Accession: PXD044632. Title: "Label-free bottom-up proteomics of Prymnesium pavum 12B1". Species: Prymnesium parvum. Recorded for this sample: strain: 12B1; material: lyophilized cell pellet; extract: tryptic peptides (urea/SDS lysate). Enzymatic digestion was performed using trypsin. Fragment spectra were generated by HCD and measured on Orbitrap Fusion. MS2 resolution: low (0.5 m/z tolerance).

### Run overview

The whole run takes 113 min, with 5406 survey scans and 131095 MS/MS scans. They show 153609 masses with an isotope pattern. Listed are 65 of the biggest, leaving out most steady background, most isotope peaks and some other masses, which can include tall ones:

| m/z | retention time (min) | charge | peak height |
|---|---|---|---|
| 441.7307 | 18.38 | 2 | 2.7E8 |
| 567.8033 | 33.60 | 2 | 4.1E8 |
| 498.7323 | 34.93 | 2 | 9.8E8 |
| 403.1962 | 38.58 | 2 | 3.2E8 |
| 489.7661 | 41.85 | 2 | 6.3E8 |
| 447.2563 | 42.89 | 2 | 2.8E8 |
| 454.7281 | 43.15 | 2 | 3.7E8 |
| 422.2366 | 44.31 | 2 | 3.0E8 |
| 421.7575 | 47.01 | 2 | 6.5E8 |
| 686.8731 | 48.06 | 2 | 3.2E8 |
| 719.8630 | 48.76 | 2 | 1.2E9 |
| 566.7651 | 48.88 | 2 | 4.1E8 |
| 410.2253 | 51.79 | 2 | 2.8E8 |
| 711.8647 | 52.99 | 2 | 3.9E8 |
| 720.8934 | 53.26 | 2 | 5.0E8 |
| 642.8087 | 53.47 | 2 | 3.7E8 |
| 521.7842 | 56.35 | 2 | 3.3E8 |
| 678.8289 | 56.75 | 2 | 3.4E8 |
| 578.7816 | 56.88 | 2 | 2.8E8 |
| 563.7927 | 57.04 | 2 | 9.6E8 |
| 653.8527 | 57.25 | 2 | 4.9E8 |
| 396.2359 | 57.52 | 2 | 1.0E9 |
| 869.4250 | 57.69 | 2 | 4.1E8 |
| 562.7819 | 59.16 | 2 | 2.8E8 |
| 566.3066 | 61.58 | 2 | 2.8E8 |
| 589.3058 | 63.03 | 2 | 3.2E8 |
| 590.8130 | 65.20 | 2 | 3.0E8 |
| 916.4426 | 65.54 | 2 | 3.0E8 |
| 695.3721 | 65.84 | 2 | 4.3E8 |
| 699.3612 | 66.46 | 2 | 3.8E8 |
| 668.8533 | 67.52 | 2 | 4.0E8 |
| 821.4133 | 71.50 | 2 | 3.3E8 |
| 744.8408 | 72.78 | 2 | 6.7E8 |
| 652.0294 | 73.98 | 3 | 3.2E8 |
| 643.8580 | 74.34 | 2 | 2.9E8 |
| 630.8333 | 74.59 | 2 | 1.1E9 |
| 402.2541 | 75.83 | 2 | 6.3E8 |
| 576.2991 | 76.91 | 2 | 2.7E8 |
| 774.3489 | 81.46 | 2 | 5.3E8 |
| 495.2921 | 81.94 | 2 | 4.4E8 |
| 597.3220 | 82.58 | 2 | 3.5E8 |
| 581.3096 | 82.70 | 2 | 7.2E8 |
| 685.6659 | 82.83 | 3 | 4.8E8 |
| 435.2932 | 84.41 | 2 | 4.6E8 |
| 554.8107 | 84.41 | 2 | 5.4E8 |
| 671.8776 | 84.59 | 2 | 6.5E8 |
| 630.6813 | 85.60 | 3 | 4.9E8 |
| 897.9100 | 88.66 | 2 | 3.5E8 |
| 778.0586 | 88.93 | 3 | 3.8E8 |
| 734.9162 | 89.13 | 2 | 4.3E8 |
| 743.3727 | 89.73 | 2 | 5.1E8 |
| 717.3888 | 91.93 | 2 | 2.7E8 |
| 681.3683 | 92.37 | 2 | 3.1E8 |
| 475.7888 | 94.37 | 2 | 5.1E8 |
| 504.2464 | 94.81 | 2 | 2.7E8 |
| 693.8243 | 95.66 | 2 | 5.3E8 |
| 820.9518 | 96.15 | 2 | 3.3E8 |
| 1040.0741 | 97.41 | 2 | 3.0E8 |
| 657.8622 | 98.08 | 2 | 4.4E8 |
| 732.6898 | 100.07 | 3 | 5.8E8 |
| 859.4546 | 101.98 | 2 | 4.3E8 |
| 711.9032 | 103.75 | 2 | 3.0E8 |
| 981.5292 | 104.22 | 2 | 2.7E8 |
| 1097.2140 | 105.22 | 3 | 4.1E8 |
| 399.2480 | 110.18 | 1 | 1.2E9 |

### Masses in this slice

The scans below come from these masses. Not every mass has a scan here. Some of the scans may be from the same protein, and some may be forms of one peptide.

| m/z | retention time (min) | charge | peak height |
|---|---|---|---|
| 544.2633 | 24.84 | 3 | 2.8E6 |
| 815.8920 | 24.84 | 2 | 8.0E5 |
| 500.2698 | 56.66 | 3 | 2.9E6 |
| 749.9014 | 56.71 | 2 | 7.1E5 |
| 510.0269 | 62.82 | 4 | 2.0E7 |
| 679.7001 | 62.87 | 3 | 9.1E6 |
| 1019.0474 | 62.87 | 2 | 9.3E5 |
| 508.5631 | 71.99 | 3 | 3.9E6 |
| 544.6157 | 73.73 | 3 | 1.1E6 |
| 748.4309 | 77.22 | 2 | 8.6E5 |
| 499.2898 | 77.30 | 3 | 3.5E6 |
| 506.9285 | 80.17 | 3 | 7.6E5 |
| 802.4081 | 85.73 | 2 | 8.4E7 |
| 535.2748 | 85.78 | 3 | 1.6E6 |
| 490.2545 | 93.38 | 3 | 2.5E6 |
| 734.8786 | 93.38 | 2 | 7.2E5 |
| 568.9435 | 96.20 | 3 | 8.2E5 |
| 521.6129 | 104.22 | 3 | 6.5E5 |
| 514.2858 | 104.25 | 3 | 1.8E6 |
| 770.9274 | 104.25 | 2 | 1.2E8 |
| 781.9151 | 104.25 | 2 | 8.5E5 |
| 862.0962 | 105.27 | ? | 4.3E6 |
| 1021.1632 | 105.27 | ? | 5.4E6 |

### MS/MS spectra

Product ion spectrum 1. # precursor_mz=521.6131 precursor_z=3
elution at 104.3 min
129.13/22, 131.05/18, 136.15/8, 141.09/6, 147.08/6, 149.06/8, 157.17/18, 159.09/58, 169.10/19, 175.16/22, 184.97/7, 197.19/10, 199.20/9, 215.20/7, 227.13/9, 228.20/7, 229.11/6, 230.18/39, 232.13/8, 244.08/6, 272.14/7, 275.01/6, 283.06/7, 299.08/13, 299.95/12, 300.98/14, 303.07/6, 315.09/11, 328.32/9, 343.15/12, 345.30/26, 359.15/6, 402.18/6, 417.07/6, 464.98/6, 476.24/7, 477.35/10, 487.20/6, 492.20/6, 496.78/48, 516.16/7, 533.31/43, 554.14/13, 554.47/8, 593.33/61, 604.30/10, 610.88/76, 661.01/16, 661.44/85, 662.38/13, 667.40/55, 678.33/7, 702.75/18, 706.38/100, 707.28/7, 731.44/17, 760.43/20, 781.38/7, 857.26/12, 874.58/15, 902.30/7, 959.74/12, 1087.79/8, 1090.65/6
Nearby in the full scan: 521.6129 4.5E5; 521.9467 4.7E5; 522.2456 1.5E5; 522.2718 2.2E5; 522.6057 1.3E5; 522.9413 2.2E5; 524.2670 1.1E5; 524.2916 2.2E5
Proposed peptides:
  TGAIIDIPVGAGMLGR, carrying a sodium ion in place of a proton (+21.982 Da) at an undetermined site | high
From: ATP synthase subunit alpha (AB1Y20_004605, A0AB34IZR1)
Fragment annotation: a2 at 131.05, b2-H2O at 141.09, y1-H2O at 157.17, b2 at 159.09, y1 at 175.16, y2-NH3 at 215.20, b3 at 230.18, y2 at 232.13, y3-NH3 at 328.32, b4 at 343.15, y3 at 345.30, b8²⁺ at 402.18, y4 at 476.24, y5 at 533.31, y11²⁺ at 554.14, b6 at 593.33, y6 at 604.30, y12²⁺ at 610.88, y7 at 661.44, y7+i at 662.38, y13²⁺ at 667.40, y14²⁺ at 702.75, b7 at 706.38, b7+i at 707.28, y15²⁺ at 731.44, y8 at 760.43, y11-NH3 at 1090.65

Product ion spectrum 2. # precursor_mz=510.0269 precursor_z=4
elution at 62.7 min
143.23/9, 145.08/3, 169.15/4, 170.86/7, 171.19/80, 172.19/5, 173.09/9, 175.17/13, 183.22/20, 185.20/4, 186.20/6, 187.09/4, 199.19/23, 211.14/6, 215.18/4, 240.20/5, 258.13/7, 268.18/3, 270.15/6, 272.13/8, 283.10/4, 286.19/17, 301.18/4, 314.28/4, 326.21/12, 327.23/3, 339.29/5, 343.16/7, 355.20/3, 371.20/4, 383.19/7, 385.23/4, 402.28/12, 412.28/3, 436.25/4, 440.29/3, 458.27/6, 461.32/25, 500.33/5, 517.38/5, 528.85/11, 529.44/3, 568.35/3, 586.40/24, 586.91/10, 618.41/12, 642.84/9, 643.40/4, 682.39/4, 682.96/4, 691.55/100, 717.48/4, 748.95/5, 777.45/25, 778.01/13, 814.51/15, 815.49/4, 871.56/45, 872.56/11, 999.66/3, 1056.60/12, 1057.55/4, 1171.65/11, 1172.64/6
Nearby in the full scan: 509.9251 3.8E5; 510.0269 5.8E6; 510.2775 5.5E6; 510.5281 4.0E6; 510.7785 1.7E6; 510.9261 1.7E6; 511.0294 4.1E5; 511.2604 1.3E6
Proposed peptides:
  VVDGLGDPIDGKGPVTDVKR | very high
From: ATP synthase subunit alpha (AB1Y20_004605, A0AB34IZR1)
Fragment annotation: a2 at 171.19, y1 at 175.17, b2 at 199.19, a3 or y2-NH3 at 286.19, b3 at 314.28, b4 at 371.20, y3 at 402.28, y8²⁺ at 436.25, y13³⁺ at 461.32, y4 at 517.38, y10²⁺ at 528.85, y11²⁺ at 586.40, y5 at 618.41, y12²⁺ at 642.84, y13²⁺ at 691.55, y6 at 717.48, y14²⁺ at 748.95, y15²⁺ at 777.45, y7 at 814.51, y7+i at 815.49, y8 at 871.56, y8+i at 872.56, y9 at 999.66, y10 at 1056.60, y10+i at 1057.55, y11 at 1171.65, y11+i at 1172.64

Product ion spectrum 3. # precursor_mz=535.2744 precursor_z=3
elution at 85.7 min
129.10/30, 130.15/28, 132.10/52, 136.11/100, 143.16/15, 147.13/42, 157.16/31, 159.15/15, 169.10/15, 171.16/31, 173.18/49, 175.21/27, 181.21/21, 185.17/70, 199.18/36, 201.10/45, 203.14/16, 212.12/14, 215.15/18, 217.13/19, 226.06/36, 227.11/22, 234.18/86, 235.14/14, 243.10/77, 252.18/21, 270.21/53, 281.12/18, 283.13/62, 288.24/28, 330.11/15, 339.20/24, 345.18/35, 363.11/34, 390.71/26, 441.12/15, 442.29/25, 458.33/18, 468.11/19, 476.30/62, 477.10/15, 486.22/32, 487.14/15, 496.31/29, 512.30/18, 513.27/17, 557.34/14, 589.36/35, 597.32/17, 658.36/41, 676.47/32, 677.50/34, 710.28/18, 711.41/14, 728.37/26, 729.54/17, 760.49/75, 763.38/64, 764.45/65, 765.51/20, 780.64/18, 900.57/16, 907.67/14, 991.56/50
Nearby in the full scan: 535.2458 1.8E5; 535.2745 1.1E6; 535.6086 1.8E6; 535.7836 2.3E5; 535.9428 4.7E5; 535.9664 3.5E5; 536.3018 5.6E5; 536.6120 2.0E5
Proposed peptides:
  NQPTASELSSIIESK | very high
From: ATP synthase subunit alpha (AB1Y20_004605, A0AB34IZR1)
Fragment annotation: y1-H2O at 129.10, y1 at 147.13, a2 at 215.15, y2-NH3 at 217.13, b2-NH3 at 226.06, y2 at 234.18, b2 at 243.10, y3 at 363.11, b4 at 441.12, y4 at 476.30, y4+i at 477.10, b5 at 512.30, y5 at 589.36, y6 at 676.47, b7-H2O at 710.28, b7 at 728.37, y7 at 763.38

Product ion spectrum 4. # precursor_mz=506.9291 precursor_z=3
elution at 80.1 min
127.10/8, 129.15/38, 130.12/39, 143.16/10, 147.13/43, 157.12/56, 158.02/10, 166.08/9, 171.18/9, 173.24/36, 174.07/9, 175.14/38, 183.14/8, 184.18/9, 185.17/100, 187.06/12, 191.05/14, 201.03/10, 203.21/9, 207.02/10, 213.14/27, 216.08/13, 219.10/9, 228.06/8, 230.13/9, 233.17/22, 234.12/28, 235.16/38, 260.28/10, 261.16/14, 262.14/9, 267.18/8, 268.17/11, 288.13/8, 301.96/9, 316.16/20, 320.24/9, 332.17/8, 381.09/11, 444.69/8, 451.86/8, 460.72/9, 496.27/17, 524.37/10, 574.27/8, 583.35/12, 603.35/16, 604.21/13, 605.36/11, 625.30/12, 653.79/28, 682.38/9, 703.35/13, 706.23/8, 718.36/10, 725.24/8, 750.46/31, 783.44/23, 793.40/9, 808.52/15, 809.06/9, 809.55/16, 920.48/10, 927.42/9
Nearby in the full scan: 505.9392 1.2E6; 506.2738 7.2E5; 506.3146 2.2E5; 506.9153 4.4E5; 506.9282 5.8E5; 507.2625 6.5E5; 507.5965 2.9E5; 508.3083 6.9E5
Proposed peptides:
  LVSDLAHTVSDFSK | very high
From: Delta-1-pyrroline-5-carboxylate synthase (AB1Y20_023547, A0AB34JH16)
Fragment annotation: y1-H2O at 129.15, y1-NH3 at 130.12, y1 at 147.13, a2 at 185.17, b2 at 213.14, y2 at 234.12, y3 at 381.09, y8-H2O²⁺ at 451.86, y8²⁺ at 460.72, y4 at 496.27, y5 at 583.35, y12²⁺ at 653.79, y6 at 682.38, y13²⁺ at 703.35, b7-H2O at 718.36, y7 at 783.44, y8 at 920.48

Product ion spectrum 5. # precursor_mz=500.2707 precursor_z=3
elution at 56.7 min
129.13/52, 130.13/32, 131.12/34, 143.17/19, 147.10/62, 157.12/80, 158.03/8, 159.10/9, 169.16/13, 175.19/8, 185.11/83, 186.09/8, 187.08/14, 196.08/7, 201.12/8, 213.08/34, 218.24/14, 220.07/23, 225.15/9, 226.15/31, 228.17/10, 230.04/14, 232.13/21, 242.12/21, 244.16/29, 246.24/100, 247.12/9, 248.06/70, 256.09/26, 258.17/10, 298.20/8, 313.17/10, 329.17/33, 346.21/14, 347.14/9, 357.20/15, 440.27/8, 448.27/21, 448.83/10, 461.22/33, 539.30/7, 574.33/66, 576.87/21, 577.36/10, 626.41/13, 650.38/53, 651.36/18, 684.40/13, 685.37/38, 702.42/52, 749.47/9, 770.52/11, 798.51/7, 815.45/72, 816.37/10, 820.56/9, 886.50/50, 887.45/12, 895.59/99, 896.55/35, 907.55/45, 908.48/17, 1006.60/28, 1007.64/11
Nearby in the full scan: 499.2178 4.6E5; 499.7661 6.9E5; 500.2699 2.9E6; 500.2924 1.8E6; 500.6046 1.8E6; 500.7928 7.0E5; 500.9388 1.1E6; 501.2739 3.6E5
Proposed peptides:
  SC[+57.0215]VSGIPIRPADVK | very high
From: Uncharacterized protein (AB1Y20_018509, A0AB34JRM8)
Fragment annotation: y1-H2O at 129.13, y1 at 147.10, a2 at 220.07, y2-H2O at 228.17, b2-H2O at 230.04, y2 at 246.24, b2 at 248.06, y8²⁺ at 448.27, y11²⁺ at 576.87, y12²⁺ at 626.41, y6 at 685.37, y7 at 798.51, y8 at 895.59, y8+i at 896.55

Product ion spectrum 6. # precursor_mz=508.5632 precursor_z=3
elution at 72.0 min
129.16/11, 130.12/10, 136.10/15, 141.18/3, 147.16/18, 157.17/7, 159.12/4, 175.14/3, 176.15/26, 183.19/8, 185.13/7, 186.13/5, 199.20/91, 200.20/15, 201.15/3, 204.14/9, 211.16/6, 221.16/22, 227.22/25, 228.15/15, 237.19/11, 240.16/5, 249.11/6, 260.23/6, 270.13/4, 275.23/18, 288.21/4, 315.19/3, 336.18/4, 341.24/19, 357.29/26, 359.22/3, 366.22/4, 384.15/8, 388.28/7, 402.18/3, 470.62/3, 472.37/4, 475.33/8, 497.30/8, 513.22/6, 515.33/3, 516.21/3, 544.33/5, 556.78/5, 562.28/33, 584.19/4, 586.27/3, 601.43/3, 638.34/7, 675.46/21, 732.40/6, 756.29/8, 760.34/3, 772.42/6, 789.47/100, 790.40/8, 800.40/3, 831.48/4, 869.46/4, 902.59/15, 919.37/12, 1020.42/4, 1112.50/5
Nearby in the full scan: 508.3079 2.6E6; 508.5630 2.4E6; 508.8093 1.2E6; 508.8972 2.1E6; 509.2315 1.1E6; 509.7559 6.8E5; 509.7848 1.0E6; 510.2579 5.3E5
Proposed peptides:
  FTYGDAHMEDPLK | very high
From: DUF2854 domain-containing protein (AB1Y20_015473, A0AB34K0B4)
Fragment annotation: y1-H2O at 129.16, Imm-Y at 136.10, y1 at 147.16, a2 at 221.16, b2 at 249.11, y2 at 260.23, y3 at 357.29, a3 at 384.15, y4 at 472.37, y10²⁺ at 556.78, y5 at 601.43, y11²⁺ at 638.34, y6 at 732.40, y7 at 869.46, y10 at 1112.50

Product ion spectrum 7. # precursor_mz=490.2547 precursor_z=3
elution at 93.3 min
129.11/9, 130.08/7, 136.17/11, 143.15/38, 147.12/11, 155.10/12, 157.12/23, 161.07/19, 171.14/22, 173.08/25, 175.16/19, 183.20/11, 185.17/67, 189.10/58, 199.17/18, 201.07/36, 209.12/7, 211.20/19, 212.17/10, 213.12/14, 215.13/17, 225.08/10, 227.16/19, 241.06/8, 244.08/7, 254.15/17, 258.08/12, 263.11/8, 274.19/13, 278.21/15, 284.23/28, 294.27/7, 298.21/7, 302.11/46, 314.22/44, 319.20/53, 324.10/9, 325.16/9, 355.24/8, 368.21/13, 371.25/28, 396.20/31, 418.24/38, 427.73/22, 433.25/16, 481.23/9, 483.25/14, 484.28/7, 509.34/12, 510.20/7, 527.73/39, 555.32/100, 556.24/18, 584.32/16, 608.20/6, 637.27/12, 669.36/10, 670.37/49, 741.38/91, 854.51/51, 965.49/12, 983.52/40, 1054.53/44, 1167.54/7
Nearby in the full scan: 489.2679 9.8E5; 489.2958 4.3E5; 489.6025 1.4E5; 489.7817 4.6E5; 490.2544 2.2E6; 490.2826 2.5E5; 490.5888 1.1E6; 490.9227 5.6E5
Proposed peptides:
  MGILAELADHVGSR | very high
From: ACT domain-containing protein (AB1Y20_002612, A0AB34J9J7)
Fragment annotation: y1-H2O at 157.12, a2 at 161.07, b2-H2O at 171.14, y1 at 175.16, b2 at 189.10, y2-H2O at 244.08, a3 at 274.19, y5²⁺ at 278.21, b3-H2O at 284.23, b3 at 302.11, y3 at 319.20, y7²⁺ at 371.25, y4 at 418.24, y8²⁺ or y12³⁺ at 427.73, y9-H2O²⁺ at 483.25, y10²⁺ at 527.73, y5 at 555.32, y5+i at 556.24, y11²⁺ at 584.32, y13²⁺ at 669.36, y6 at 670.37, y7 at 741.38, y8 at 854.51, y9-H2O at 965.49, y9 at 983.52, y10 at 1054.53, y11 at 1167.54

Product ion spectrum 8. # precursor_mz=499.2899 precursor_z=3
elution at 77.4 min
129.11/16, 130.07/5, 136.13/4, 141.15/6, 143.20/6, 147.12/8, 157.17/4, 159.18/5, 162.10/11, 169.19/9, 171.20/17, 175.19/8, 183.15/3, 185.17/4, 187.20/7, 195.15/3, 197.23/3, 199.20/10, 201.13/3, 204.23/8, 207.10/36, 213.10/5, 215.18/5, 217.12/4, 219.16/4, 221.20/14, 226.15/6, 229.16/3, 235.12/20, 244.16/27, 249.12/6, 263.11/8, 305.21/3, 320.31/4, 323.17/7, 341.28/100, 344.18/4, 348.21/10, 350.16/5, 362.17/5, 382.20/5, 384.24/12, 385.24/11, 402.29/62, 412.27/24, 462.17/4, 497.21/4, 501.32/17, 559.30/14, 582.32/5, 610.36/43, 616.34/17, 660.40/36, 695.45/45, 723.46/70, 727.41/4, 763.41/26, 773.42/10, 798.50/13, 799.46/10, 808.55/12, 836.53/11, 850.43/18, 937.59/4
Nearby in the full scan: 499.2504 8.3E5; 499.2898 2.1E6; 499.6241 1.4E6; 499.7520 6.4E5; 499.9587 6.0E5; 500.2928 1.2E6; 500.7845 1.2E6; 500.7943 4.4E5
Proposed peptides:
  LDRPAGIITFAPPK | very high
From: PCI domain-containing protein (AB1Y20_006778, A0AB34J1A2)
Fragment annotation: y1-H2O at 129.11, y1 at 147.12, y3²⁺ at 171.20, a2 at 201.13, y4²⁺ at 207.10, y2-H2O at 226.15, b2 at 229.16, y2 at 244.16, y3 at 341.28, b7²⁺ at 362.17, y4 at 412.27, y5 at 559.30, a6 at 582.32, b6 at 610.36, y6 at 660.40, b7 at 723.46, y7 at 773.42, b8 at 836.53, b9 at 937.59

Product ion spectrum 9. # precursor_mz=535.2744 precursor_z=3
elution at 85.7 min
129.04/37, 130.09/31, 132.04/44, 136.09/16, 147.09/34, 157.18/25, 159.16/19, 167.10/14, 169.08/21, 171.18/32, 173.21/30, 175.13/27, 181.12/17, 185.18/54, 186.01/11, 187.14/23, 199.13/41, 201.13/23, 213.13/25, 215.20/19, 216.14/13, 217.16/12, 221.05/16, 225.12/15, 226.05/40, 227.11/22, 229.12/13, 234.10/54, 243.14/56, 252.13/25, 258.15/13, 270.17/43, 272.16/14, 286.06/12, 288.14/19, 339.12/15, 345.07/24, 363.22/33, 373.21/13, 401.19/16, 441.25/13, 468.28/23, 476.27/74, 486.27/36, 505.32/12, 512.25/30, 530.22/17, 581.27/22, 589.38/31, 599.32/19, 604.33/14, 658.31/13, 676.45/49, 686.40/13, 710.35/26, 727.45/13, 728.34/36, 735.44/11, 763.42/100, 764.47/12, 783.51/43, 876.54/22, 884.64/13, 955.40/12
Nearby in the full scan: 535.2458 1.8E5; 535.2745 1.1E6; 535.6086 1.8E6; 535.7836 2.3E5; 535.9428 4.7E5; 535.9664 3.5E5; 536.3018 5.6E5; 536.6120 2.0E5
The same precursor as scan 3 and at about the same time. Recurring here: that scan's b7, y1, y2, y3, y4, y5, y6 and y7.
Proposed peptides:
  NQPTASELSSIIESK | very high
From: ATP synthase subunit alpha (AB1Y20_004605, A0AB34IZR1)
Fragment annotation: y1-H2O at 129.04, y1 at 147.09, a2 at 215.20, b2-H2O at 225.12, b2-NH3 at 226.05, y2 at 234.10, b2 at 243.14, y3 at 363.22, b4 at 441.25, y4 at 476.27, b5 at 512.25, b6-H2O at 581.27, y5 at 589.38, b6 at 599.32, y6 at 676.45, b7-H2O at 710.35, b7 at 728.34, y7 at 763.42, y7+i at 764.47, y8 at 876.54

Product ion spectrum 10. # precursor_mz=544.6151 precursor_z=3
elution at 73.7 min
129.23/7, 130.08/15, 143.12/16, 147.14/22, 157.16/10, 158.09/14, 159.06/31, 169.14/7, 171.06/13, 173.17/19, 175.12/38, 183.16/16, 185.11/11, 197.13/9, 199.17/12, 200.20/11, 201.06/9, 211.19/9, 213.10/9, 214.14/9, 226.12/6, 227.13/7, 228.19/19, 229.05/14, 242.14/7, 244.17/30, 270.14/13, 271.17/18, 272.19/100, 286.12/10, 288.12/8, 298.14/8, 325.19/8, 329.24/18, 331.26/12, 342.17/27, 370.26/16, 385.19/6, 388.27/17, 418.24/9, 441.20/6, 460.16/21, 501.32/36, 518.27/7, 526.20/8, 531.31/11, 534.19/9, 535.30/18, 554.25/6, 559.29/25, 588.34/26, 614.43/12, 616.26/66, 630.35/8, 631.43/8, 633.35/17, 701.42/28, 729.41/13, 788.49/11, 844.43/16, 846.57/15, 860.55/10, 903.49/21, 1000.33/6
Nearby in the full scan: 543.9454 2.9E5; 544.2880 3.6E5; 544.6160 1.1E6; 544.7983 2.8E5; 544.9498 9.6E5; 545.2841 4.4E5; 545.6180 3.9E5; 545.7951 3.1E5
Proposed peptides:
  RGDMVGLDSSIIGSPK | very high
From: glycine--tRNA ligase (AB1Y20_013102, A0AB34IK99)
Fragment annotation: y1-NH3 at 130.08, y1 at 147.14, b2-NH3 at 197.13, b2 at 214.14, y2-H2O at 226.12, y2-NH3 at 227.13, y2 at 244.17, b3 at 329.24, y3 at 331.26, y4-H2O at 370.26, y4 at 388.27, b4 at 460.16, y5 at 501.32, a5 at 531.31, b5 at 559.29, a6 at 588.34, y6 at 614.43, b6 at 616.26, y7 at 701.42, b7 at 729.41, y8 at 788.49, b8 at 844.43, y9 at 903.49

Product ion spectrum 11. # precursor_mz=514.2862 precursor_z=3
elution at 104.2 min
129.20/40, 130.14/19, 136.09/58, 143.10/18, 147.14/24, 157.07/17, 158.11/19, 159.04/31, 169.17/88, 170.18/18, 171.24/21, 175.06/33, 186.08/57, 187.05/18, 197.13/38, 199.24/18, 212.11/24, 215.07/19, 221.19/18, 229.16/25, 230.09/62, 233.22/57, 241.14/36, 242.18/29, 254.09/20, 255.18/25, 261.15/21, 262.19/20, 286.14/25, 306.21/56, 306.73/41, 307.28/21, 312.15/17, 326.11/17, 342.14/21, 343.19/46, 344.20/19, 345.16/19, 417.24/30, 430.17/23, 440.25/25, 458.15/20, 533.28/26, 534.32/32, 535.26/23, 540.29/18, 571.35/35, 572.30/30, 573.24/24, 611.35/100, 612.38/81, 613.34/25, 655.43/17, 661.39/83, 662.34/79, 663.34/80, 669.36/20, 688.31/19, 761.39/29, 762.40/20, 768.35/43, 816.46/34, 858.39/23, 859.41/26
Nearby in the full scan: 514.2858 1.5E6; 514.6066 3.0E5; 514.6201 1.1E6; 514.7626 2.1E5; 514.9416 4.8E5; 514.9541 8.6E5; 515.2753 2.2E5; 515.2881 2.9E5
Against scan 1, the neutral mass is about 21.98 Da lighter. Shared peaks include that scan's b2, b3, b4, y1, y3, y5 and y7. Shifted by that mass: scan 1's b6 to 571.35.
Proposed peptides:
  TGAIIDIPVGAGMLGR | very high
From: ATP synthase subunit alpha (AB1Y20_004605, A0AB34IZR1)
Fragment annotation: y1-H2O at 157.07, y1-NH3 at 158.11, b2 at 159.04, y1 at 175.06, b3-H2O at 212.11, y2-NH3 at 215.07, b3 at 230.09, b4 at 343.19, y3 at 345.16, y5 at 533.28, b6 at 571.35, b14²⁺ at 655.43, y7 at 661.39

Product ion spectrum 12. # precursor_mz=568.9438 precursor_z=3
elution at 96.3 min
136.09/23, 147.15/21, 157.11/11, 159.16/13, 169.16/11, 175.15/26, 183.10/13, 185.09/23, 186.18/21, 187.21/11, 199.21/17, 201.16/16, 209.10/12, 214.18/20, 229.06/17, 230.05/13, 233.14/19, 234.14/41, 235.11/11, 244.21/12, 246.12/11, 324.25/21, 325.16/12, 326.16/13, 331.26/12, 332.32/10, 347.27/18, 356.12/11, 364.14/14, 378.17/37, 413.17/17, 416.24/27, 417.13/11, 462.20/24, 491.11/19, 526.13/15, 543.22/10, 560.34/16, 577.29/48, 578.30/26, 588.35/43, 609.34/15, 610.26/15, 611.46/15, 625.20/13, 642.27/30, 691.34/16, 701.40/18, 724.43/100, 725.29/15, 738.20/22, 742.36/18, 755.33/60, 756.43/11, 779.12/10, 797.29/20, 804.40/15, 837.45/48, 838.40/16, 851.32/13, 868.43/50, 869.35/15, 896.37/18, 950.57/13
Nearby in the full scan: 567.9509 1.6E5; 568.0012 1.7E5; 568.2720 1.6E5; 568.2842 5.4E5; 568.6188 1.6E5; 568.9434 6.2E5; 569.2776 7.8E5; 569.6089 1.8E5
Proposed peptides:
  DNGM[+15.9949]HALIIFDDLSK | very high
From: ATP synthase subunit alpha (AB1Y20_004605, A0AB34IZR1)
Fragment annotation: y1 at 147.15, y2 at 234.14, y3 at 347.27, b7²⁺ at 378.17, y4 at 462.20, a5 at 543.22, y5 at 577.29, b6-NH3 at 625.20, b6 at 642.27, y6 at 724.43, y6+i at 725.29, b7 at 755.33, b7+i at 756.43, y7 at 837.45, y7+i at 838.40, b8 at 868.43, b8+i at 869.35, y8 at 950.57

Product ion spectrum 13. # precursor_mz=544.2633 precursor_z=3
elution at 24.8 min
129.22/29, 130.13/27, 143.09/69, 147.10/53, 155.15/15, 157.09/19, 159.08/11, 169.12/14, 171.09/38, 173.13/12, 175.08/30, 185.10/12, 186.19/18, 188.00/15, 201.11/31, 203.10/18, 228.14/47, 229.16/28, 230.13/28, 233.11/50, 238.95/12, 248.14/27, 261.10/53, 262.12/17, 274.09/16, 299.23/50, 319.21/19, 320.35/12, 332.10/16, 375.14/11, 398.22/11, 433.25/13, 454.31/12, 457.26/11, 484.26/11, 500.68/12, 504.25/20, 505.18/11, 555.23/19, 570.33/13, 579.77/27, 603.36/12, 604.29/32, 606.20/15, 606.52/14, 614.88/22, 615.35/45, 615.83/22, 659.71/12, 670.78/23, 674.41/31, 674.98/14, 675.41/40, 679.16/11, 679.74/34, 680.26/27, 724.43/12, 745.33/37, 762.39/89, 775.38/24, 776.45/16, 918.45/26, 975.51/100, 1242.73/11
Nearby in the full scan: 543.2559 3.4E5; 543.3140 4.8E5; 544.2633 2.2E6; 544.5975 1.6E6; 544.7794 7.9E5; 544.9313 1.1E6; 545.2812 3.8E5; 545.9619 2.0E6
Proposed peptides:
  AAMEAGTSHTAVANATK | very high
From: HAD-like domain-containing protein (AB1Y20_014827, A0AB34JVD6)
Fragment annotation: b2 at 143.09, y1 at 147.10, y2-H2O at 230.13, y2 at 248.14, b3 at 274.09, y3 at 319.21, a4 at 375.14, y4 at 433.25, y10²⁺ at 500.68, y5 at 504.25, b12-H2O²⁺ at 555.23, y12²⁺ at 579.77, y6 at 603.36, y13²⁺ at 614.88, y7 at 674.41, y14²⁺ at 679.74, y15²⁺ at 745.33, y8 at 775.38

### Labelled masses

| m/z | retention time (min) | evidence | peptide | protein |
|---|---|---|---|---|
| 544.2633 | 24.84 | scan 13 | AAMEAGTSHTAVANATK | HAD-like domain-containing protein (A0AB34JVD6) |
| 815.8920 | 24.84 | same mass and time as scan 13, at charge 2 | AAMEAGTSHTAVANATK | HAD-like domain-containing protein (A0AB34JVD6) |
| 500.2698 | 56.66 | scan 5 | SC[+57.0215]VSGIPIRPADVK | Uncharacterized protein (A0AB34JRM8) |
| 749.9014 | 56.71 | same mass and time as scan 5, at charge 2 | SC[+57.0215]VSGIPIRPADVK | Uncharacterized protein (A0AB34JRM8) |
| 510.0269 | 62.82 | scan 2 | VVDGLGDPIDGKGPVTDVKR | ATP synthase subunit alpha (A0AB34IZR1) |
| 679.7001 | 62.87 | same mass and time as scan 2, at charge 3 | VVDGLGDPIDGKGPVTDVKR | ATP synthase subunit alpha (A0AB34IZR1) |
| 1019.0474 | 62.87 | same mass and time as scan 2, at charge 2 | VVDGLGDPIDGKGPVTDVKR | ATP synthase subunit alpha (A0AB34IZR1) |
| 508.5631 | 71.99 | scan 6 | FTYGDAHMEDPLK | DUF2854 domain-containing protein (A0AB34K0B4) |
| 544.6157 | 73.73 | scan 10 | RGDMVGLDSSIIGSPK | glycine--tRNA ligase (A0AB34IK99) |
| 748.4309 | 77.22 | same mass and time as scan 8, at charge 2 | LDRPAGIITFAPPK | PCI domain-containing protein (A0AB34J1A2) |
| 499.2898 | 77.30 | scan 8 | LDRPAGIITFAPPK | PCI domain-containing protein (A0AB34J1A2) |
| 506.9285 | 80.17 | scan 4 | LVSDLAHTVSDFSK | Delta-1-pyrroline-5-carboxylate synthase (A0AB34JH16) |
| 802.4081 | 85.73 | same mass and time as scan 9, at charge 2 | NQPTASELSSIIESK | ATP synthase subunit alpha (A0AB34IZR1) |
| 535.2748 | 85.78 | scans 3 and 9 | NQPTASELSSIIESK | ATP synthase subunit alpha (A0AB34IZR1) |
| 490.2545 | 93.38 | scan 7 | MGILAELADHVGSR | ACT domain-containing protein (A0AB34J9J7) |
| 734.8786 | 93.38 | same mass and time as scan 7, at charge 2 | MGILAELADHVGSR | ACT domain-containing protein (A0AB34J9J7) |
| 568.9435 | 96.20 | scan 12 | DNGM[+15.9949]HALIIFDDLSK | ATP synthase subunit alpha (A0AB34IZR1) |
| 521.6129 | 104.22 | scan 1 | TGAIIDIPVGAGMLGR + a sodium ion in place of a proton (+21.982 Da) (site open) | ATP synthase subunit alpha (A0AB34IZR1) |
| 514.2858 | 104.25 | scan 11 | TGAIIDIPVGAGMLGR | ATP synthase subunit alpha (A0AB34IZR1) |
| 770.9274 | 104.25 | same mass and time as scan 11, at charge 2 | TGAIIDIPVGAGMLGR | ATP synthase subunit alpha (A0AB34IZR1) |
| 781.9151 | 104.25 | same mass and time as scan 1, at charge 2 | TGAIIDIPVGAGMLGR + a sodium ion in place of a proton (+21.982 Da) (site open) | ATP synthase subunit alpha (A0AB34IZR1) |
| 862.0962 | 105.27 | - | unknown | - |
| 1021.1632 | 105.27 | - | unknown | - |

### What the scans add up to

- Scans 1, 2, 3, 9, 11 and 12: 4 peptides of ATP synthase subunit alpha (AB1Y20_004605, A0AB34IZR1). These scans cover residues 72-86, 161-196 and 329-343 of its 580 residues.